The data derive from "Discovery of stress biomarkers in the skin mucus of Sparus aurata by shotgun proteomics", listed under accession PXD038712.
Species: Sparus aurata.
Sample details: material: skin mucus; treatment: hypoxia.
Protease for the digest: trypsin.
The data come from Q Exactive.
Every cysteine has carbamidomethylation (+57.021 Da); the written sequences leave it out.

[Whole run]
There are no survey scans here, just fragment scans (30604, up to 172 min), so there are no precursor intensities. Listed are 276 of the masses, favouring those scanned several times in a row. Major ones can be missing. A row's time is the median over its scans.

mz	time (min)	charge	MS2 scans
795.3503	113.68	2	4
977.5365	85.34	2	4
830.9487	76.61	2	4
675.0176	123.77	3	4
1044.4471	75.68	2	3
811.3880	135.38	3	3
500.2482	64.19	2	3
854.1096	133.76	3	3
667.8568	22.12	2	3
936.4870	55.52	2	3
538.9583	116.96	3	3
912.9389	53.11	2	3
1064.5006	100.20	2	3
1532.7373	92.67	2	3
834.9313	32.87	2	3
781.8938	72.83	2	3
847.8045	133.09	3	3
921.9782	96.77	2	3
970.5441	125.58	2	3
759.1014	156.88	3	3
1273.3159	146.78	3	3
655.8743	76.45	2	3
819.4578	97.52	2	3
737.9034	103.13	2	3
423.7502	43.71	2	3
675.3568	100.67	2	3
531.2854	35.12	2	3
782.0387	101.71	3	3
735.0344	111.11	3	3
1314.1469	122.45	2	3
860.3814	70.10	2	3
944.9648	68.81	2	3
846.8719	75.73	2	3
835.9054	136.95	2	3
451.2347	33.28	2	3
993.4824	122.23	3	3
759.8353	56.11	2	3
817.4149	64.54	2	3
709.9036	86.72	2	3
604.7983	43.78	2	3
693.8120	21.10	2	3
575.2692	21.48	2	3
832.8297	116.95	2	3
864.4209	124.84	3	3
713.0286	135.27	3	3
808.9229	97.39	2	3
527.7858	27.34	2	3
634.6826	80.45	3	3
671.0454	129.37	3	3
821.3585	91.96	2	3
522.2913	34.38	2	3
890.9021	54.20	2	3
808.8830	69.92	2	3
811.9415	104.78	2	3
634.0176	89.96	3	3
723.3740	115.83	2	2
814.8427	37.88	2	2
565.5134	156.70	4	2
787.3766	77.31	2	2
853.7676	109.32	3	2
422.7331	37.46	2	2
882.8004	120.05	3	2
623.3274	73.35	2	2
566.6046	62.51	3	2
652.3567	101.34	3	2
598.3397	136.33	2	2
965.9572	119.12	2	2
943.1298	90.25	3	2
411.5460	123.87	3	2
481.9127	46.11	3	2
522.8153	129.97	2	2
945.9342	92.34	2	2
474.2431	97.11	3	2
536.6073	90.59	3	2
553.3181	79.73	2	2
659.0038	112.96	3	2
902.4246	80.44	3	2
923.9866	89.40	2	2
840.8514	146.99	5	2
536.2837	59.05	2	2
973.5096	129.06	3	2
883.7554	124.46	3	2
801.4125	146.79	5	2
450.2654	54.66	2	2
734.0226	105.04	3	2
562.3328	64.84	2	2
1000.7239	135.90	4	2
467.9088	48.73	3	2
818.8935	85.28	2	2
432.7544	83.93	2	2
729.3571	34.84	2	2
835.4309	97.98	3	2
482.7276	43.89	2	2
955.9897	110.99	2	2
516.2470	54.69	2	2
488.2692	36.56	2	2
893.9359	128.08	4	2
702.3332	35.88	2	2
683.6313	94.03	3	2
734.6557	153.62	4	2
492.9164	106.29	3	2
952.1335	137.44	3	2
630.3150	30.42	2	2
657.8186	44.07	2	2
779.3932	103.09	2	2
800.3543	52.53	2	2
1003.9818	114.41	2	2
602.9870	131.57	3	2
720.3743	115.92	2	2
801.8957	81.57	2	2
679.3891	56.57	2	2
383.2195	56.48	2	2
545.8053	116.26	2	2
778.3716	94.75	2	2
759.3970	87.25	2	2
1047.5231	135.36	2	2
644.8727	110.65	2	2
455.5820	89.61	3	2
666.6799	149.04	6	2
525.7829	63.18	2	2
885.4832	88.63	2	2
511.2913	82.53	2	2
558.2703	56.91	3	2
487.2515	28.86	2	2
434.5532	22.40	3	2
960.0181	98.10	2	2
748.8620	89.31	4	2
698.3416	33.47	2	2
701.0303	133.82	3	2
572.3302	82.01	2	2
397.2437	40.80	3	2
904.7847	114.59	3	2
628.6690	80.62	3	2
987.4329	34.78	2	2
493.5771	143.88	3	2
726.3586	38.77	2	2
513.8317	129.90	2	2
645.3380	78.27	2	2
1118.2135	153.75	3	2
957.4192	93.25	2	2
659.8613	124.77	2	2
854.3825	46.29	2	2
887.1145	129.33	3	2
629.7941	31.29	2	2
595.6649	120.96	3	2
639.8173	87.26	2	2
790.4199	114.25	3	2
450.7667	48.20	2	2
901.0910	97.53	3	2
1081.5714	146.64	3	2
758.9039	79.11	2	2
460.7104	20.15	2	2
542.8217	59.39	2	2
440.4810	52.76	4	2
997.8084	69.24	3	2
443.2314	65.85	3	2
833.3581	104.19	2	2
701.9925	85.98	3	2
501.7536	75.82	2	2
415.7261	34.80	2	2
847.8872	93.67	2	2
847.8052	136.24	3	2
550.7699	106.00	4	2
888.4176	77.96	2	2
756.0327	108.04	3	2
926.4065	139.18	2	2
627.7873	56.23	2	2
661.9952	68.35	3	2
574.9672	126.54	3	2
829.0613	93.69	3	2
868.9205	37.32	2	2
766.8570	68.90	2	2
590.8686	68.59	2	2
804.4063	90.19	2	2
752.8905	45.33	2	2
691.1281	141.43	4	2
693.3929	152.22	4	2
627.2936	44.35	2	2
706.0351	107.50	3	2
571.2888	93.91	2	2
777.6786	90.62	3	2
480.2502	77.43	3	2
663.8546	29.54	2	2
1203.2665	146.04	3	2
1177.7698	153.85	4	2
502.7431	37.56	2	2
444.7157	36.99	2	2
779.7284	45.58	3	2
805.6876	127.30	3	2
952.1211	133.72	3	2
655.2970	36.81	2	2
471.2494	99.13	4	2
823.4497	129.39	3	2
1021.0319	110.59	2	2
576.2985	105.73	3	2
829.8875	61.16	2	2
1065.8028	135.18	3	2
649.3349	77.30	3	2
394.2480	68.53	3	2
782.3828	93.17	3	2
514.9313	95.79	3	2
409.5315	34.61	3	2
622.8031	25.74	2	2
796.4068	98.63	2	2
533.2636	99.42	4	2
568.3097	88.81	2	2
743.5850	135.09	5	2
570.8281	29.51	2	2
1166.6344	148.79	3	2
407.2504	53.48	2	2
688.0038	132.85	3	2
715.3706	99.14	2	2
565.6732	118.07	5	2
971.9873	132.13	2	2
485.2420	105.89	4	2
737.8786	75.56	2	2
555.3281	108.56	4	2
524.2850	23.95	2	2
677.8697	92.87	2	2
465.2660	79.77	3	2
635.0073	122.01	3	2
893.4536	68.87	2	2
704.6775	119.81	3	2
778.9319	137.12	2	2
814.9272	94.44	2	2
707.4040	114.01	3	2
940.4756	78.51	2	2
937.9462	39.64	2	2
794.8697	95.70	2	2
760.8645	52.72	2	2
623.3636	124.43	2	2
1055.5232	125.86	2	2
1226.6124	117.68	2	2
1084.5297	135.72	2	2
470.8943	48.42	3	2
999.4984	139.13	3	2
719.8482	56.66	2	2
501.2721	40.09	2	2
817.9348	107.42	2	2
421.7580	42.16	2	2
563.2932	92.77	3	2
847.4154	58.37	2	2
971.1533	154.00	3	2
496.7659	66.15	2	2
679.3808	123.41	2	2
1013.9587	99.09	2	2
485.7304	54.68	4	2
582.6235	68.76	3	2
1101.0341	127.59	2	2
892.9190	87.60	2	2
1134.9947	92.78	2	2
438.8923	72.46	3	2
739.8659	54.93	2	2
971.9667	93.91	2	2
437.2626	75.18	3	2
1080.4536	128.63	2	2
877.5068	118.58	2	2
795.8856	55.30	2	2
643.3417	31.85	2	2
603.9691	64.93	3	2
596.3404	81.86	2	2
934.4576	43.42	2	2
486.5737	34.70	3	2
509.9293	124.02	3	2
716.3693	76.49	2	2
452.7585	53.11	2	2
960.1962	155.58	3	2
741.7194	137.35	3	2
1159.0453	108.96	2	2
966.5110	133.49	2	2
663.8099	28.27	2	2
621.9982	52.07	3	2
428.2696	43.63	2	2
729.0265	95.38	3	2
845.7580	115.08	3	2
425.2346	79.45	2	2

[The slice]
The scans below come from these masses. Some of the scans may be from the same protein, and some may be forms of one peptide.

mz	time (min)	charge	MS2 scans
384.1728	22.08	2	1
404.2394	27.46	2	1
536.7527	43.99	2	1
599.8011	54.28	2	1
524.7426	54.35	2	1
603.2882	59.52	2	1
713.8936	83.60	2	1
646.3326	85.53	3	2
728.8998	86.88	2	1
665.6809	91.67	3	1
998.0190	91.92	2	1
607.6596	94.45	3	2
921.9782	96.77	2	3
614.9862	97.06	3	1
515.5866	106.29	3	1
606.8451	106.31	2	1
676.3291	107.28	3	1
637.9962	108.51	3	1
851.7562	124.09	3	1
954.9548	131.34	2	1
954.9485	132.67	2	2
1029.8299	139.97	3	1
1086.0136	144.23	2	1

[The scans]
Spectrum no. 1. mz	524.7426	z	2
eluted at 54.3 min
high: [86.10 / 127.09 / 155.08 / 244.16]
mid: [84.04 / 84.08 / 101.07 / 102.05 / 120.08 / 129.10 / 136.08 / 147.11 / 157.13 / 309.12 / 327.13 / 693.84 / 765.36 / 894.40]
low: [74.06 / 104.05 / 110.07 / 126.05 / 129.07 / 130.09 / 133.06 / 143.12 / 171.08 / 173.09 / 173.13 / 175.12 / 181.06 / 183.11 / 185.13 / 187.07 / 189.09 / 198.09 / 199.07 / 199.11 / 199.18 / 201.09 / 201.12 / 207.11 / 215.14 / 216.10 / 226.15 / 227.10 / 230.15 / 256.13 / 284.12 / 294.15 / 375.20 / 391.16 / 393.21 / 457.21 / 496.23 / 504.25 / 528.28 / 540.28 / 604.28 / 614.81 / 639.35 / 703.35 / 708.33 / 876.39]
Leading candidate: GPEGGFEMPK (confident, 99%)
Protein: AHNAK nucleoprotein (AHNAK, A0A671VWS5)
Ions assigned: 147.11: y1; 244.16: y2; 375.20: y3; 504.25: y4; 708.33: y6; 765.36: y7; 894.40: y8; 496.23: y9²⁺; 155.08: b2; 284.12: b3; 129.10: y1-H2O; 130.09: y1-NH3; 226.15: y2-H2O; 876.39: y8-H2O; 127.09: a2; 256.13: a3; 391.16: int(EGGF); 84.04: immonium E-H2O; 84.08: immonium K-NH3; 102.05: immonium E; 104.05: immonium M; 120.08: immonium F

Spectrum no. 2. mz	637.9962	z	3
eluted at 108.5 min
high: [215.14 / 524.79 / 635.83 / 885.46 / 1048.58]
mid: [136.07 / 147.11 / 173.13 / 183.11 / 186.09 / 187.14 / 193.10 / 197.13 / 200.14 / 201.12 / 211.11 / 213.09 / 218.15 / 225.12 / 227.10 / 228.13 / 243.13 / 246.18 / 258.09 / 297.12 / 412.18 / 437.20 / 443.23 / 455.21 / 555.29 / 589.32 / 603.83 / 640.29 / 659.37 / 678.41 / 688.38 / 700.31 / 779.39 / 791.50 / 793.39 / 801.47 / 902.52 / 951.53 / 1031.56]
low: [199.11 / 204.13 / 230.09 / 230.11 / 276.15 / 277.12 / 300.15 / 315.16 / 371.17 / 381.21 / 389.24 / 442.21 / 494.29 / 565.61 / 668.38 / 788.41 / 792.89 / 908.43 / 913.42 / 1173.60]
Leading candidate: LEGADVDVNLPEANIDVK as its M+1 isotope (confident, 99%)
Protein: AHNAK nucleoprotein (AHNAK, A0A671VWS5)
Ions assigned: 147.11: y1; 246.18: y2; 659.37: y6; 788.41: y7; 885.46: y8; 443.23: y8²⁺; 243.13: b2; 300.15: b3; 700.31: b7; 913.42: b9; 225.12: b2-H2O; 215.14: a2; 412.18: int(PEAN); 640.29: int(PEANID)

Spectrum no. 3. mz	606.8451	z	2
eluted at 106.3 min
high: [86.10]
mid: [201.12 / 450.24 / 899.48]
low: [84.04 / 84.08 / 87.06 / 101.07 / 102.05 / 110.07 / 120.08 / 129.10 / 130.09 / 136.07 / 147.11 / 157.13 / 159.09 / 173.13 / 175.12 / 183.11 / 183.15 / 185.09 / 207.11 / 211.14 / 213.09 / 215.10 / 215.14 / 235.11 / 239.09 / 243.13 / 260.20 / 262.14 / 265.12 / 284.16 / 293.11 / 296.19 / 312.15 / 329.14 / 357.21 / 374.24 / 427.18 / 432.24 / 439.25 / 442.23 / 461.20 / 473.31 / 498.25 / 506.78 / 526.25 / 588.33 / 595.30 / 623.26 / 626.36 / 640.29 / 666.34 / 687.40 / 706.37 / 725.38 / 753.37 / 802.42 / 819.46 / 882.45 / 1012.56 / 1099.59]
Leading candidate: ISLPDVDVNLK (confident, 99%)
Protein: AHNAK nucleoprotein (AHNAK, A0A671VWS5)
Ions assigned: 147.11: y1; 260.20: y2; 374.24: y3; 473.31: y4; 588.33: y5; 687.40: y6; 802.42: y7; 899.48: y8; 450.24: y8²⁺; 1012.56: y9; 506.78: y9²⁺; 1099.59: y10; 201.12: b2; 129.10: y1-H2O; 130.09: y1-NH3; 357.21: y3-NH3; 882.45: y8-NH3; 183.11: b2-H2O; 296.19: b3-H2O; 173.13: a2; 183.15: int(LP-CO); 185.09: int(PD-CO); 211.14: int(LP); 213.09: int(PD); 215.10: int(DV); 312.15: int(PDV); 329.14: int(DVN); 427.18: int(PDVD); 442.23: int(DVNL); 526.25: int(PDVDV); 640.29: int(PDVDVN); 84.08: immonium K-NH3; 86.10: immonium L/I; 87.06: immonium N

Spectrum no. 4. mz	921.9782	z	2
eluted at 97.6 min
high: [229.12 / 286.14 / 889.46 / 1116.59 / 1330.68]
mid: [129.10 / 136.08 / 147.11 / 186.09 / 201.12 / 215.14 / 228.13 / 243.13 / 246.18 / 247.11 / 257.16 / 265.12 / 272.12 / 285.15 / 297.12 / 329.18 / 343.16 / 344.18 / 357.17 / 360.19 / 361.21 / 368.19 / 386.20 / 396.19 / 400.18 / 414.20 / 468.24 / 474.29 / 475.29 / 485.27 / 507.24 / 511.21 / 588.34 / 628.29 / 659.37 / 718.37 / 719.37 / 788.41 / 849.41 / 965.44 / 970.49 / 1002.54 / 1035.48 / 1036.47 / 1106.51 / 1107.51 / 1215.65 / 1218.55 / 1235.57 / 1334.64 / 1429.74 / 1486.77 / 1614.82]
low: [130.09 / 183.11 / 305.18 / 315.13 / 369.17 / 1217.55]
Leading candidate: VEGAGVDVNLTEANIDVK (confident, 99%)
Protein: AHNAK nucleoprotein (AHNAK, A0A671VWS5)
Ions assigned: 147.11: y1; 246.18: y2; 361.21: y3; 474.29: y4; 588.34: y5; 659.37: y6; 788.41: y7; 889.46: y8; 1002.54: y9; 1116.59: y10; 1215.65: y11; 1330.68: y12; 1429.74: y13; 1486.77: y14; 1614.82: y16; 229.12: b2; 286.14: b3; 357.17: b4; 414.20: b5; 628.29: b7; 129.10: y1-H2O; 130.09: y1-NH3; 344.18: y3-NH3; 396.19: b5-H2O; 201.12: a2; 329.18: a4; 386.20: a5; 186.09: int(AN); 215.14: int(LT); 228.13: int(NL); 272.12: int(GVD); 285.15: int(GAGV); 297.12: int(EAN-H2O); 315.13: int(EAN); 343.16: int(NID)
Probable co-eluting peptide: YTLEVQAADMGGEGLTGK, 2+, precursor 920.44. Ions: 265.12: b2; 305.18: y3; 475.29: y5; 507.24: b4; 718.37: y8; 849.41: y9; 1035.48: y11; 1106.51: y12

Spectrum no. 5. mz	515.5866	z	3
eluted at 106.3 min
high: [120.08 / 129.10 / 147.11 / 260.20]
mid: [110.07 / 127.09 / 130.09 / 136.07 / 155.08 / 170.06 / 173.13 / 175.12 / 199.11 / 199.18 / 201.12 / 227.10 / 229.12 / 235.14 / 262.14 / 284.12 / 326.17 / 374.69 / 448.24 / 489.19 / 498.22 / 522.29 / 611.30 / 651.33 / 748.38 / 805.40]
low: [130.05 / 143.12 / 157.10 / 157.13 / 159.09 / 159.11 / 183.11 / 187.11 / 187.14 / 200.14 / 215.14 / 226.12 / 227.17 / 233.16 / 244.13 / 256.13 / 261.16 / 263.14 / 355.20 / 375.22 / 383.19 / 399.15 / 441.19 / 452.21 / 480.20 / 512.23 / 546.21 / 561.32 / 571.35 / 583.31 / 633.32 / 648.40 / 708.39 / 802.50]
Leading candidate: GPEVDIEGPEFDIK (confident, 99%)
Protein: AHNAK nucleoprotein (AHNAK, A0A671VWS5)
Ions assigned: 147.11: y1; 260.20: y2; 375.22: y3; 522.29: y4; 651.33: y5; 326.17: y5²⁺; 748.38: y6; 374.69: y6²⁺; 805.40: y7; 155.08: b2; 284.12: b3; 383.19: b4; 498.22: b5; 611.30: b6; 129.10: y1-H2O; 130.09: y1-NH3; 633.32: y5-H2O; 480.20: b5-H2O; 127.09: a2; 256.13: a3; 355.20: a4; 583.31: a6; 199.11: int(PE-CO); 201.12: int(EV-CO); 227.10: int(PE); 229.12: int(EV); 441.19: int(PEVD); 489.19: int(PEFD); 120.08: immonium F

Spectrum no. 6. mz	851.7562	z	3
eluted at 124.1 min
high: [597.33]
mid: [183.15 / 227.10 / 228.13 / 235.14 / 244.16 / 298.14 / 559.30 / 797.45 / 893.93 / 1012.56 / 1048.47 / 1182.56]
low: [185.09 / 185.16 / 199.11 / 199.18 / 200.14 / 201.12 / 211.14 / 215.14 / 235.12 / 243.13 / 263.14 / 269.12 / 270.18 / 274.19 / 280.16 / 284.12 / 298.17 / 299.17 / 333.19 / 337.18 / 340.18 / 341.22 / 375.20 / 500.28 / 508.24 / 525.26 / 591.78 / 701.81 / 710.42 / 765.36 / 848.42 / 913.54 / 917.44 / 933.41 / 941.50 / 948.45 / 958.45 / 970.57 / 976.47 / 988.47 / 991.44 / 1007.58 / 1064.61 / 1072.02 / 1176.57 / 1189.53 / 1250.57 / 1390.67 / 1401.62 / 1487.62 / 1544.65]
Compared with scan 1, the neutral mass is about 1504.78 Da heavier. Shared peaks include that scan's y2, y3 and y7.
Leading candidate: APEINIEGPELDVKGPEGGFEMPK (confident, 99%)
Protein: AHNAK nucleoprotein (AHNAK, A0A671VWS5)
Ions assigned: 244.16: y2; 375.20: y3; 765.36: y7; 991.44: y9; 1048.47: y10; 1176.57: y11; 1390.67: y13; 893.93: y17²⁺; 958.45: y18²⁺; 1072.02: y20²⁺; 298.14: b3; 525.26: b5; 508.24: b5-NH3; 284.12: int(EGP); 340.18: int(PEI); 341.22: int(INI)

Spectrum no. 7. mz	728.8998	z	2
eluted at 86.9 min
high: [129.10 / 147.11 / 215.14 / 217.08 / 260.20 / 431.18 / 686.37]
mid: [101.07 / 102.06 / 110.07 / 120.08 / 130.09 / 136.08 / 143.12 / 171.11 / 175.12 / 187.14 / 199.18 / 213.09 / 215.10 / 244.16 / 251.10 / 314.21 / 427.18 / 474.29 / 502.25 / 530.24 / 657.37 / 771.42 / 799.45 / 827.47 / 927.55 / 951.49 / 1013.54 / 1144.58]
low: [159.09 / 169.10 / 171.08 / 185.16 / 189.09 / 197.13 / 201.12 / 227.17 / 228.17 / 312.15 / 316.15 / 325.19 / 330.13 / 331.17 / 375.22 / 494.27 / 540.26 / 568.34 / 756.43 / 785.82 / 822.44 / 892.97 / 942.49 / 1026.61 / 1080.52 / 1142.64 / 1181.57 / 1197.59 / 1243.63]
Leading candidate: TDVDVKLPDVDIK (confident, 99%)
Protein: AHNAK nucleoprotein (AHNAK, A0A671VWS5)
Ions assigned: 147.11: y1; 260.20: y2; 375.22: y3; 474.29: y4; 686.37: y6; 799.45: y7; 927.55: y8; 1026.61: y9; 217.08: b2; 316.15: b3; 431.18: b4; 530.24: b5; 771.42: b7; 1197.59: b11; 129.10: y1-H2O; 130.09: y1-NH3; 189.09: a2; 502.25: a5; 312.15: int(PDV); 330.13: int(DVD); 427.18: int(PDVD); 540.26: int(PDVDI)

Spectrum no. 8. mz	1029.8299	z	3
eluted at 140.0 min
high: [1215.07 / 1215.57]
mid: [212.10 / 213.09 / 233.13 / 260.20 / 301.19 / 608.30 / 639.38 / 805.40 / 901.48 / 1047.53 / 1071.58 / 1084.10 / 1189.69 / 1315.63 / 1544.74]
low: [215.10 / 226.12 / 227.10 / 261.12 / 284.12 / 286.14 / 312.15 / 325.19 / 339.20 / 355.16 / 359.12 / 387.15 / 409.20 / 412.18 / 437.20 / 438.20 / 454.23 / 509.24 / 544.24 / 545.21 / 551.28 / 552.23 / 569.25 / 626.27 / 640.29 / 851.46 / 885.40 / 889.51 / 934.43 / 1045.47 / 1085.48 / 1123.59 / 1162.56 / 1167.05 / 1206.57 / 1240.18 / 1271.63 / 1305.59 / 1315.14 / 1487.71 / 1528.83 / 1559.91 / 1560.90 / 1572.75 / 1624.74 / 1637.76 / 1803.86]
Leading candidate: GDVDASLPTIEGDMKAPEVDIEGPEFDIK (probable, 90%)
Protein: AHNAK nucleoprotein (AHNAK, A0A671VWS5)
Ions assigned: 260.20: y2; 805.40: y7; 934.43: y8; 1047.53: y9; 1162.56: y10; 1487.71: y13; 1167.05: y21²⁺; 1215.57: y22²⁺; 1315.63: y24²⁺; 387.15: b4; 545.21: b6; 1206.57: y22-H2O²⁺; 640.29: b7-H2O; 284.12: int(EGP); 286.14: int(VDA)

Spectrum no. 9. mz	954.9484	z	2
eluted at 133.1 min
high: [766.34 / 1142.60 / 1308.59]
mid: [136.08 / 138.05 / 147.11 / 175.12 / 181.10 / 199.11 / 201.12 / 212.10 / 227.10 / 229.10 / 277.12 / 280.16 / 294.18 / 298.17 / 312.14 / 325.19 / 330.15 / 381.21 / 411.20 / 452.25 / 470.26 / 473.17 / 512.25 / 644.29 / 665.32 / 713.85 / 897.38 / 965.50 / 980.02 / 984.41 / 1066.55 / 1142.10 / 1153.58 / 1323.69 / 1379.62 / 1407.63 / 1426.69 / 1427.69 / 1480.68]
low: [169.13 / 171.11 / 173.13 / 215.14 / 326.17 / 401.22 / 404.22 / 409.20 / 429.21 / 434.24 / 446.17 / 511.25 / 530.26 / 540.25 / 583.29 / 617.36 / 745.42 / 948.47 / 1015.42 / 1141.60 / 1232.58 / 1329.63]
Leading candidate: MPTVTAPNLSMPEMDFK (possible, 50%) or MPTVTAPNISMPEMDFK (possible, 50%)
Protein: AHNAK nucleoprotein (AHNAK, A0A671VWS5)
Ions assigned, assuming the first: 147.11: y1; 294.18: y2; 409.20: y3; 540.25: y4; 766.34: y6; 897.38: y7; 984.41: y8; 1308.59: y11; 1379.62: y12; 1480.68: y13; 229.10: b2; 330.15: b3; 429.21: b4; 530.26: b5; 312.14: b3-H2O; 411.20: b4-H2O; 512.25: b5-H2O; 583.29: b6-H2O; 401.22: a4; 280.16: int(PTV-H2O); 298.17: int(PTV); 325.19: int(PNL); 470.26: int(PTVTA); 473.17: int(PEMD)

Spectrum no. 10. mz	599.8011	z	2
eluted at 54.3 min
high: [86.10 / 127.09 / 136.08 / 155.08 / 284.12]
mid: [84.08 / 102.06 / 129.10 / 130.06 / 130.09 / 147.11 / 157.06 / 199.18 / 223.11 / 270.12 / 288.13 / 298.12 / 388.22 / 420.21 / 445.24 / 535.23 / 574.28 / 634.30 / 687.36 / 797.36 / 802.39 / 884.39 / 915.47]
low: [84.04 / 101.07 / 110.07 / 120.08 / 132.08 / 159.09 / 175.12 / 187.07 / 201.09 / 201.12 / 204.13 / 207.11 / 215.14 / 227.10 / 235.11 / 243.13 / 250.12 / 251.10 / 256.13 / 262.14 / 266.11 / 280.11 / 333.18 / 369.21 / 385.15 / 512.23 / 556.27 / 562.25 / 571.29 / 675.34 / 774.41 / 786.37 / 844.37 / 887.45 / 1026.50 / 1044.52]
Leading candidate: GPEIDIEGPSGK (possible, 50%) or GPELDIEGPSGK (possible, 50%)
Protein: AHNAK nucleoprotein (AHNAK, A0A671VWS5)
Ions assigned, assuming the first: 147.11: y1; 204.13: y2; 388.22: y4; 445.24: y5; 574.28: y6; 687.36: y7; 802.39: y8; 915.47: y9; 1044.52: y10; 571.29: y11²⁺; 155.08: b2; 284.12: b3; 512.23: b5; 129.10: y1-H2O; 130.09: y1-NH3; 556.27: y6-H2O; 1026.50: y10-H2O; 266.11: b3-H2O; 127.09: a2; 256.13: a3; 187.07: int(EG); 215.14: int(EI-CO); 227.10: int(PE); 243.13: int(EI); 84.04: immonium E-H2O; 84.08: immonium K-NH3; 86.10: immonium L/I; 102.06: immonium E
Probable co-eluting peptide: EWSYVDSADK, 2+, precursor 600.26. Ions: 262.14: y2; 333.18: y3; 420.21: y4; 535.23: y5; 634.30: y6; 797.36: y7; 884.39: y8

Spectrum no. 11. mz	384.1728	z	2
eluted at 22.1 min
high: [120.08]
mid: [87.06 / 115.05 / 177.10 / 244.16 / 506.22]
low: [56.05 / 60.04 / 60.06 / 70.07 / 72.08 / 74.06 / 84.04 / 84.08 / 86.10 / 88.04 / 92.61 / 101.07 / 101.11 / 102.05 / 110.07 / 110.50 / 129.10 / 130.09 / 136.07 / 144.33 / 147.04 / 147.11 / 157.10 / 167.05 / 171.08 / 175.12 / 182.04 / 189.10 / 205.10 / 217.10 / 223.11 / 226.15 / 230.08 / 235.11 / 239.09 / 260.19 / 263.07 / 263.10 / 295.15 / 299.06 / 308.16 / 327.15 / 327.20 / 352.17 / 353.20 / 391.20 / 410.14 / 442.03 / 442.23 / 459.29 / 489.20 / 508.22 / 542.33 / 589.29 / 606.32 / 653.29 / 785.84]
Leading candidate: GGFDM[+15.9949]PK (confident, 99%)
Protein: AHNAK nucleoprotein (AHNAK, A0A671VWS5)
Ions assigned: 147.11: y1; 244.16: y2; 391.20: y3; 506.22: y4; 653.29: y5; 327.15: y5²⁺; 115.05: b2; 129.10: y1-H2O; 130.09: y1-NH3; 226.15: y2-H2O; 327.20: y3-CH4SO; 442.23: y4-CH4SO; 489.20: y4-NH3; 589.29: y5-CH4SO; 295.15: y5-CH4SO²⁺; 87.06: a2; 352.17: prec-CH4SO²⁺; 177.10: int(GF-CO); 205.10: int(GF); 235.11: int(FD-CO); 263.07: int(DM[+15.9949]); 263.10: int(FD); 410.14: int(FDM[+15.9949]); 70.07: immonium P; 84.08: immonium K-NH3; 88.04: immonium D; 101.11: immonium K; 120.08: immonium F

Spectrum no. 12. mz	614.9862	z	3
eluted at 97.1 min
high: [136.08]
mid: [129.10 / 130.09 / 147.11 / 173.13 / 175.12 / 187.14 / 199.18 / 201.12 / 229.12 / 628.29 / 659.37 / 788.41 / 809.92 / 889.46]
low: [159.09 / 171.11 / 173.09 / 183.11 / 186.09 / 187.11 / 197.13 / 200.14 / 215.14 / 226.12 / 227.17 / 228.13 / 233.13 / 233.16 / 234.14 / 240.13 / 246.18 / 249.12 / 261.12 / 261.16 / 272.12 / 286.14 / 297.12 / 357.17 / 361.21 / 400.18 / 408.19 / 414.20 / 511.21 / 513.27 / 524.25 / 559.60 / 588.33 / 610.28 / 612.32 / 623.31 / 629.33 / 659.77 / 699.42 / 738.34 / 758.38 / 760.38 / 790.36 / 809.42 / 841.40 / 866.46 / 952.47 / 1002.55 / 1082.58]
Same neutral mass as scan 4, in a different charge state and at about the same time. The peaks in common include that scan's y1, y2, y3, y5, y6, y7, y8 and y9.
Leading candidate: VEGAGVDVNLTEANIDVK (confident, 99%)
Protein: AHNAK nucleoprotein (AHNAK, A0A671VWS5)
Ions assigned: 147.11: y1; 246.18: y2; 361.21: y3; 588.33: y5; 659.37: y6; 788.41: y7; 889.46: y8; 1002.55: y9; 229.12: b2; 286.14: b3; 357.17: b4; 414.20: b5; 513.27: b6; 628.29: b7; 841.40: b9; 129.10: y1-H2O; 130.09: y1-NH3; 610.28: b7-H2O; 201.12: a2; 186.09: int(GAG); 228.13: int(AGV); 272.12: int(GVD)

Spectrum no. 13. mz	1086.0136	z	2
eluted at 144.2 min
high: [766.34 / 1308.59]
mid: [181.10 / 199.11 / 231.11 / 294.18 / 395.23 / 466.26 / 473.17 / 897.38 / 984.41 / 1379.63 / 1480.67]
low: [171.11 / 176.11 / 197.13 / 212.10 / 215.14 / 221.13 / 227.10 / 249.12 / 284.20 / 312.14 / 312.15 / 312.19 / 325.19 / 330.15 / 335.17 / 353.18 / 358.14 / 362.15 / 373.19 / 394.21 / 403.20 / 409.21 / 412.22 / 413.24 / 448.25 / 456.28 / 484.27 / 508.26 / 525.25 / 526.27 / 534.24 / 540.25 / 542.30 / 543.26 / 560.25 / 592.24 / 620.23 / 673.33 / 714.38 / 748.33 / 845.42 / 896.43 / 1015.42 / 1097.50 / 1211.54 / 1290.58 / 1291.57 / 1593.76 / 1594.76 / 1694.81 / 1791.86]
Leading candidate: FTMPTITAPNISMPEMDFK (confident, 99%)
Protein: AHNAK nucleoprotein (AHNAK, A0A671VWS5)
Ions assigned: 294.18: y2; 409.21: y3; 540.25: y4; 766.34: y6; 897.38: y7; 984.41: y8; 1097.50: y9; 1211.54: y10; 1308.59: y11; 1379.63: y12; 1480.67: y13; 1593.76: y14; 1694.81: y15; 1791.86: y16; 896.43: y16²⁺; 249.12: b2; 748.33: y6-H2O; 1290.58: y11-H2O; 1291.57: y11-NH3; 231.11: b2-H2O; 362.15: b3-H2O; 560.25: b5-H2O; 673.33: b6-H2O; 845.42: b8-H2O; 221.13: a2; 171.11: int(PT-CO); 181.10: int(PT-H2O); 197.13: int(TI-H2O); 199.11: int(PT); 212.10: int(PN); 215.14: int(TI); 227.10: int(PE); 312.14: int(TMP-H2O); 312.19: int(PTI); 325.19: int(PNI); 330.15: int(TMP); 358.14: int(MPE); 412.22: int(PNIS); 413.24: int(PTIT); 473.17: int(PEMD); 484.27: int(PTITA); 543.26: int(PNISM); 620.23: int(PEMDF); 1594.76: y14+i

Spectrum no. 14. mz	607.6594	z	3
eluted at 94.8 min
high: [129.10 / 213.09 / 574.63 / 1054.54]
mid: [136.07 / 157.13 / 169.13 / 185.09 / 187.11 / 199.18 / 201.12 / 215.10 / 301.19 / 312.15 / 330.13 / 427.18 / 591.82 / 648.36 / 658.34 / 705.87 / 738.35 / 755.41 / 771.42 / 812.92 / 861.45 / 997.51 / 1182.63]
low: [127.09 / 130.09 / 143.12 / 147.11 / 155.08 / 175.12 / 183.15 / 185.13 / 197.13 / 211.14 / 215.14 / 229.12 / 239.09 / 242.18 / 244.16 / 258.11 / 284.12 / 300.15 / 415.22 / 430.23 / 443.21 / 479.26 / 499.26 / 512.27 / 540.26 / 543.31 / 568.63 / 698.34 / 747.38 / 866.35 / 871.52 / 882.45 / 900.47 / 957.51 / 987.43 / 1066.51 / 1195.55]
Leading candidate: VPDVDIKGPEIDIEGPK (confident, 99%)
Protein: AHNAK nucleoprotein (AHNAK, A0A671VWS5)
Ions assigned: 147.11: y1; 244.16: y2; 301.19: y3; 430.23: y4; 543.31: y5; 658.34: y6; 771.42: y7; 900.47: y8; 997.51: y9; 499.26: y9²⁺; 1054.54: y10; 1182.63: y11; 591.82: y11²⁺; 648.36: y12²⁺; 705.87: y13²⁺; 755.41: y14²⁺; 812.92: y15²⁺; 861.45: y16²⁺; 574.63: y16³⁺; 197.13: b2; 312.15: b3; 129.10: y1-H2O; 130.09: y1-NH3; 882.45: y8-H2O; 169.13: a2; 127.09: int(GP-CO); 155.08: int(GP); 185.09: int(PD-CO); 187.11: int(DV-CO); 201.12: int(DI-CO); 213.09: int(PD); 215.10: int(DV); 229.12: int(DI); 242.18: int(IK); 284.12: int(GPE); 300.15: int(IEG); 330.13: int(DVD); 427.18: int(PDVD); 443.21: int(DVDI); 540.26: int(PDVDI)

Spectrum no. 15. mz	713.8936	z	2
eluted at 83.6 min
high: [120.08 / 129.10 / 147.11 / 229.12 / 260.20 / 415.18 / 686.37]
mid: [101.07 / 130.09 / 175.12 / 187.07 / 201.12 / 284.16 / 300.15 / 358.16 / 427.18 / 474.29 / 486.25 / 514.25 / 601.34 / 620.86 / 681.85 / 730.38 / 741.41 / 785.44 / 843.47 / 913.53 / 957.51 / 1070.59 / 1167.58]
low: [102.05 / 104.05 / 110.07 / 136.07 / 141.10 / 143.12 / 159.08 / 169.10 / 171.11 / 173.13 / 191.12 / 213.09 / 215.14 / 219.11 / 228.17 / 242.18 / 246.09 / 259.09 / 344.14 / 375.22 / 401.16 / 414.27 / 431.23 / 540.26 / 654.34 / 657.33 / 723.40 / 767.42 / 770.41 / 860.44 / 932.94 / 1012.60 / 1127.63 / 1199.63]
Leading candidate: ADIDVKVPDVDIK (confident, 99%)
Protein: AHNAK nucleoprotein (AHNAK, A0A671VWS5)
Ions assigned: 147.11: y1; 260.20: y2; 375.22: y3; 474.29: y4; 686.37: y6; 785.44: y7; 913.53: y8; 1012.60: y9; 1127.63: y10; 620.86: y11²⁺; 187.07: b2; 300.15: b3; 415.18: b4; 514.25: b5; 741.41: b7; 1167.58: b11; 129.10: y1-H2O; 130.09: y1-NH3; 242.18: y2-H2O; 767.42: y7-H2O; 723.40: b7-H2O; 159.08: a2; 486.25: a5; 201.12: int(DI-CO); 213.09: int(PD); 228.17: int(VK); 229.12: int(DI); 344.14: int(DID); 427.18: int(PDVD); 540.26: int(PDVDI)

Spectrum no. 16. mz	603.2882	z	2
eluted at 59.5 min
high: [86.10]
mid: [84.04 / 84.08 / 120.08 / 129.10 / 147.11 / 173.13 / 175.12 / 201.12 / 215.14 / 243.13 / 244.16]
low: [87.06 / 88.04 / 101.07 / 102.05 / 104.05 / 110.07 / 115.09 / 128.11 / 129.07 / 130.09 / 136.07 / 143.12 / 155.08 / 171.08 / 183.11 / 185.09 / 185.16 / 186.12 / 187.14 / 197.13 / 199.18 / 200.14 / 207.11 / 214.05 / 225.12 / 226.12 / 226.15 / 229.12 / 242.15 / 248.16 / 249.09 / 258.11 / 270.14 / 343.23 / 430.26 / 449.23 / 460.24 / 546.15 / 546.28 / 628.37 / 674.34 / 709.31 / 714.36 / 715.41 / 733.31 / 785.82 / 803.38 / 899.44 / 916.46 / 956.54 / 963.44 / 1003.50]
Leading candidate: LEGDM[+15.9949]DVSVPK (confident, 99%)
Protein: AHNAK nucleoprotein (AHNAK, A0A671VWS5)
Ions assigned: 147.11: y1; 244.16: y2; 343.23: y3; 430.26: y4; 963.44: y9; 243.13: b2; 129.10: y1-H2O; 130.09: y1-NH3; 226.15: y2-H2O; 899.44: y9-CH4SO; 225.12: b2-H2O; 215.14: a2; 84.04: immonium E-H2O; 84.08: immonium K-NH3; 86.10: immonium L/I; 88.04: immonium D; 102.05: immonium E; 104.05: immonium M

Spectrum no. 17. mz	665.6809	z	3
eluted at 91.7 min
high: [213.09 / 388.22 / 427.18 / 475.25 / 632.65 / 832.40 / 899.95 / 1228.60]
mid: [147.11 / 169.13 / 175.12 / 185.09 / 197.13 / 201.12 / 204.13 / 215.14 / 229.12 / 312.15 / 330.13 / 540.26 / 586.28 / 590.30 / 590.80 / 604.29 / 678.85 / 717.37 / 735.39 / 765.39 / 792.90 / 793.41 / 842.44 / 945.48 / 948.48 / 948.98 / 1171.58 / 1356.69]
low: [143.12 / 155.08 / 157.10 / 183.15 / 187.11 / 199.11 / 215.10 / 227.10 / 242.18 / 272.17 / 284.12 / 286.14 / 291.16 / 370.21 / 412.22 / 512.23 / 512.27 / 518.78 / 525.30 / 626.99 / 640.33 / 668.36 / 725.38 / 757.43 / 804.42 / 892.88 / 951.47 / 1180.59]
Leading candidate: VPDVDIKGPEIDIESPSGK (confident, 99%)
Protein: AHNAK nucleoprotein (AHNAK, A0A671VWS5)
Ions assigned: 147.11: y1; 204.13: y2; 291.16: y3; 388.22: y4; 475.25: y5; 604.29: y6; 717.37: y7; 832.40: y8; 945.48: y9; 1171.58: y11; 1228.60: y12; 1356.69: y13; 678.85: y13²⁺; 735.39: y14²⁺; 792.90: y15²⁺; 842.44: y16²⁺; 899.95: y17²⁺; 948.48: y18²⁺; 632.65: y18³⁺; 197.13: b2; 312.15: b3; 187.11: y2-NH3; 370.21: y4-H2O; 586.28: y6-H2O; 169.13: a2; 155.08: int(GP); 157.10: int(SP-CO); 185.09: int(SP); 199.11: int(PE-CO); 201.12: int(DI-CO); 213.09: int(PD); 215.10: int(DV); 227.10: int(PE); 229.12: int(DI); 242.18: int(IK); 284.12: int(GPE); 330.13: int(DVD); 412.22: int(KGPE); 427.18: int(PDVD); 540.26: int(PDVDI); 668.36: int(PDVDIK); 793.41: y15²⁺+i; 948.98: y18²⁺+i

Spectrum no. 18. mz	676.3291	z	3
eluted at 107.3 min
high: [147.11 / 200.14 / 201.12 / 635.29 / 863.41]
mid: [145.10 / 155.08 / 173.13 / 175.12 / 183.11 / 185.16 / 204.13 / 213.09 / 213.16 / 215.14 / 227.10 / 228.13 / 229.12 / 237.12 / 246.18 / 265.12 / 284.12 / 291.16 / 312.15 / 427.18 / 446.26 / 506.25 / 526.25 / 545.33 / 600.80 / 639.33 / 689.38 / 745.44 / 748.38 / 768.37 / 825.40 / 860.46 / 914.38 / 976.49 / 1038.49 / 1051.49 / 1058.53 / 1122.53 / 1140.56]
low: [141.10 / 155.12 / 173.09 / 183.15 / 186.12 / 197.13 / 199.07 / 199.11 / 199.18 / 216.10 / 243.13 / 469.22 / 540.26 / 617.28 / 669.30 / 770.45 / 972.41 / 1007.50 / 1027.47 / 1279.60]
Leading candidate: VPDVDIEGPEIDIESQSGK (confident, 99%)
Protein: AHNAK nucleoprotein (AHNAK, A0A671VWS5)
Ions assigned: 147.11: y1; 204.13: y2; 291.16: y3; 506.25: y5; 635.29: y6; 748.38: y7; 863.41: y8; 976.49: y9; 197.13: b2; 312.15: b3; 526.25: b5; 639.33: b6; 768.37: b7; 825.40: b8; 1051.49: b10; 1279.60: b12; 186.12: y2-H2O; 617.28: y6-H2O; 284.12: int(EGP); 427.18: int(PDVD); 540.26: int(PDVDI); 669.30: int(PDVDIE)
Probable co-eluting peptide: NLDM[+15.9949]DSIVAEVK, 2+, precursor 675.34. Ions: 228.13: b2; 246.18: y2; 446.26: y4; 545.33: y5; 745.44: y7; 860.46: y8; 1007.50: y9; 1122.53: y10

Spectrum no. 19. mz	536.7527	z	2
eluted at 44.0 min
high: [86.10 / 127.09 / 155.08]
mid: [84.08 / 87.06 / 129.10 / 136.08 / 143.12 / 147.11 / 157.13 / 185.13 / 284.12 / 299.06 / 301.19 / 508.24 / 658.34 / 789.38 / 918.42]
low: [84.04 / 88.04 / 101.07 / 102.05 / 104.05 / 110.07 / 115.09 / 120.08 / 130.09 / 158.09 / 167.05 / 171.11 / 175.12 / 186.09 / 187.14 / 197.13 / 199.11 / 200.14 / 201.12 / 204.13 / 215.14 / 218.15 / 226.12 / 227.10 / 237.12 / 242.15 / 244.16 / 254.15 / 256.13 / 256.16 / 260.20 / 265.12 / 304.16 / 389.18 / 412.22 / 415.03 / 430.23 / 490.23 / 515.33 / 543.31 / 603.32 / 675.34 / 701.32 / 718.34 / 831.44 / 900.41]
Leading candidate: GPEMDIEGPK (confident, 99%)
Protein: AHNAK nucleoprotein (AHNAK, A0A671VWS5)
Ions assigned: 147.11: y1; 244.16: y2; 301.19: y3; 430.23: y4; 543.31: y5; 658.34: y6; 789.38: y7; 918.42: y8; 508.24: y9²⁺; 155.08: b2; 284.12: b3; 129.10: y1-H2O; 130.09: y1-NH3; 412.22: y4-H2O; 900.41: y8-H2O; 127.09: a2; 256.13: a3; 199.11: int(PE-CO); 227.10: int(PE); 84.04: immonium E-H2O; 84.08: immonium K-NH3; 86.10: immonium L/I; 88.04: immonium D; 102.05: immonium E; 104.05: immonium M

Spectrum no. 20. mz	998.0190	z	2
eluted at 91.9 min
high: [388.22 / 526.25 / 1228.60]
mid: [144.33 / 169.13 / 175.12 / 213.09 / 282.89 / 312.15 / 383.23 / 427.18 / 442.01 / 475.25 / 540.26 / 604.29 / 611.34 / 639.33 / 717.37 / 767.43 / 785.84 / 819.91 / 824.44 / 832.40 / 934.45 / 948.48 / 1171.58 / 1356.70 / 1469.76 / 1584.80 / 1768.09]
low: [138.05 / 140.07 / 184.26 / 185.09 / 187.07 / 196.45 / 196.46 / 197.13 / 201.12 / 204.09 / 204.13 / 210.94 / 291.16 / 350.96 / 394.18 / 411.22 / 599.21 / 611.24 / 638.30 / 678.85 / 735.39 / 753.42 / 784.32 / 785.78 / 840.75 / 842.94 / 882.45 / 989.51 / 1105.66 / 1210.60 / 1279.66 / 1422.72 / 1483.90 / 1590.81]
Same neutral mass as scan 17, at another charge and at about the same time. Recurring here: that scan's y7, y8, y11, y12, y13, y13²⁺, y14²⁺ and y18²⁺.
Leading candidate: VPDVDIKGPEIDIESPSGK (confident, 99%)
Protein: AHNAK nucleoprotein (AHNAK, A0A671VWS5)
Ions assigned: 204.13: y2; 291.16: y3; 388.22: y4; 475.25: y5; 604.29: y6; 717.37: y7; 832.40: y8; 1171.58: y11; 1228.60: y12; 1356.70: y13; 678.85: y13²⁺; 1469.76: y14; 735.39: y14²⁺; 1584.80: y15; 948.48: y18²⁺; 197.13: b2; 312.15: b3; 411.22: b4; 526.25: b5; 639.33: b6; 767.43: b7; 824.44: b8; 169.13: a2; 383.23: a4; 611.34: a6; 185.09: int(SP); 213.09: int(PD); 427.18: int(PDVD); 540.26: int(PDVDI)

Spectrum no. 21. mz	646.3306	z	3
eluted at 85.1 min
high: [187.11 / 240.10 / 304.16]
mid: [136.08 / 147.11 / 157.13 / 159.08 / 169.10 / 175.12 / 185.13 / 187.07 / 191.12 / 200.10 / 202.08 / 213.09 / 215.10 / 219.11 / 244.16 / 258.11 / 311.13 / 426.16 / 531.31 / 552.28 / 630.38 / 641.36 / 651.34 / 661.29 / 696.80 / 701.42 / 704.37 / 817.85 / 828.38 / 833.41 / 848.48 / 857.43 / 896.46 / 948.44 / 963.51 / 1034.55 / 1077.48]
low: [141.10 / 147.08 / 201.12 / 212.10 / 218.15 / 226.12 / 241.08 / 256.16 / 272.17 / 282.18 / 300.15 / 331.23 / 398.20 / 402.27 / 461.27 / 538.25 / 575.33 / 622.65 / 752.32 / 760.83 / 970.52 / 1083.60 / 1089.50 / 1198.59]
Leading candidate: APDVDIKGPEIDIEGPSGK (possible, 60%)
Protein: AHNAK nucleoprotein (AHNAK, A0A671VWS5), if the peptide is right
Ions assigned: 147.11: y1; 1198.59: y12; 622.65: y18³⁺; 169.10: b2; 187.11: y2-NH3; 141.10: a2

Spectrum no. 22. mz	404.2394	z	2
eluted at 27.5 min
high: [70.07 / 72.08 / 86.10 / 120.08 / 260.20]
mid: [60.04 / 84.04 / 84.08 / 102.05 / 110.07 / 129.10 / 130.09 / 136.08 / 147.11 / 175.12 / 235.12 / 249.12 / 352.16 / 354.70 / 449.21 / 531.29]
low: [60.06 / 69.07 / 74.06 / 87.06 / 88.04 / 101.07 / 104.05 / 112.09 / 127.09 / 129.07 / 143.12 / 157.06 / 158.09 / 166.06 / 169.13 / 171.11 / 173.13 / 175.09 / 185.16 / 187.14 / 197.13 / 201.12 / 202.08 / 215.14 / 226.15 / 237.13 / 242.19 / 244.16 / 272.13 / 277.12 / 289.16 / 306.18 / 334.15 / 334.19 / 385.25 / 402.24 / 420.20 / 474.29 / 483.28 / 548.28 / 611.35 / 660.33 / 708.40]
Leading candidate: VPHVDIK (confident, 99%)
Protein: AHNAK nucleoprotein (AHNAK, A0A671VWS5)
Ions assigned: 147.11: y1; 260.20: y2; 474.29: y4; 611.35: y5; 306.18: y5²⁺; 708.40: y6; 354.70: y6²⁺; 197.13: b2; 334.19: b3; 548.28: b5; 129.10: y1-H2O; 130.09: y1-NH3; 242.19: y2-H2O; 169.13: a2; 235.12: int(PH); 237.13: int(HV); 352.16: int(HVD); 449.21: int(PHVD); 70.07: immonium P; 72.08: immonium V; 84.08: immonium K-NH3; 86.10: immonium L/I; 88.04: immonium D; 110.07: immonium H

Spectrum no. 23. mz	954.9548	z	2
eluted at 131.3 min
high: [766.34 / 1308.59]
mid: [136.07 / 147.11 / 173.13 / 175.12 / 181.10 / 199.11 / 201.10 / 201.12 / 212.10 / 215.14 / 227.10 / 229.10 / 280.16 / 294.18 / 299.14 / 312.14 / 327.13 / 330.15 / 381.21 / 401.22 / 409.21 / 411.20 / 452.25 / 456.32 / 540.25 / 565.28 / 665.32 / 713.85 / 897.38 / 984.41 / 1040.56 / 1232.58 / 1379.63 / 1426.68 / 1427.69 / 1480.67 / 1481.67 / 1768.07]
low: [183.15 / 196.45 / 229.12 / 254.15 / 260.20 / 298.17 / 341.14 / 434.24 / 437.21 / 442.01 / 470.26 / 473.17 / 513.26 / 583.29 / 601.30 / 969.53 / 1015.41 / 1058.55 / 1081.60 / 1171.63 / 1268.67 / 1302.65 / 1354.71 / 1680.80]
Leading candidate: MPTVTAPNLSMPEMDFK (possible, 45%) or MPTVTAPNISMPEMDFK (possible, 45%)
Protein: AHNAK nucleoprotein (AHNAK, A0A671VWS5)
Ions assigned, assuming the first: 147.11: y1; 294.18: y2; 409.21: y3; 540.25: y4; 766.34: y6; 897.38: y7; 984.41: y8; 1308.59: y11; 1379.63: y12; 1480.67: y13; 1680.80: y15; 229.10: b2; 330.15: b3; 601.30: b6; 312.14: b3-H2O; 411.20: b4-H2O; 583.29: b6-H2O; 201.10: a2; 280.16: int(PTV-H2O); 298.17: int(PTV); 470.26: int(PTVTA); 473.17: int(PEMD); 1481.67: y13+i

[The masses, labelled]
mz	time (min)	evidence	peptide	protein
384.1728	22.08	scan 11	GGFDM[+15.9949]PK	AHNAK
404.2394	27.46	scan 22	VPHVDIK	AHNAK
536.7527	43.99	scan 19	GPEMDIEGPK	AHNAK
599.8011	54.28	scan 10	GPEIDIEGPSGK (I or L uncertain)	AHNAK
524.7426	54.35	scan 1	GPEGGFEMPK	AHNAK
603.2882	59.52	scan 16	LEGDM[+15.9949]DVSVPK	AHNAK
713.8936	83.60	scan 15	ADIDVKVPDVDIK	AHNAK
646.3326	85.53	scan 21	APDVDIKGPEIDIEGPSGK (uncertain)	AHNAK, if the peptide is right
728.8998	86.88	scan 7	TDVDVKLPDVDIK	AHNAK
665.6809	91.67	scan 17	VPDVDIKGPEIDIESPSGK	AHNAK
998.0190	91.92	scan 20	VPDVDIKGPEIDIESPSGK	AHNAK
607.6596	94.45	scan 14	VPDVDIKGPEIDIEGPK	AHNAK
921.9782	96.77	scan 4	VEGAGVDVNLTEANIDVK	AHNAK
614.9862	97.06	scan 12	VEGAGVDVNLTEANIDVK	AHNAK
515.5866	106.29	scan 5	GPEVDIEGPEFDIK	AHNAK
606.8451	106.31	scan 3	ISLPDVDVNLK	AHNAK
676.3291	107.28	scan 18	VPDVDIEGPEIDIESQSGK	AHNAK
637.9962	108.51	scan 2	LEGADVDVNLPEANIDVK as its M+1 isotope	AHNAK
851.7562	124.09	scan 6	APEINIEGPELDVKGPEGGFEMPK	AHNAK
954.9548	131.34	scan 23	MPTVTAPNLSMPEMDFK (I or L uncertain)	AHNAK
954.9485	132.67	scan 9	MPTVTAPNLSMPEMDFK (I or L uncertain)	AHNAK
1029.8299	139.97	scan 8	GDVDASLPTIEGDMKAPEVDIEGPEFDIK	AHNAK
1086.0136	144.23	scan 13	FTMPTITAPNISMPEMDFK	AHNAK

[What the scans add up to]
- Scans 1, 2, 3, 4, 5, 6, 7, 8, 9, 10, 11, 12, 13, 14, 15, 16, 17, 18, 19, 20, 22 and 23: 19 peptides of AHNAK nucleoprotein (AHNAK, A0A671VWS5). These scans cover residues 1039-1057, 1141-1152, 1235-1252, 1564-1580, 1758-1775, 2127-2139, 2252-2270, 2300-2310, 2484-2496, 2810-2816, 2881-2891, 3078-3101, 3370-3386, 3478-3484, 3723-3732, 3954-3967, 4177-4205 and 4960-4978 of its 6582 residues. Scan 21 may belong here too.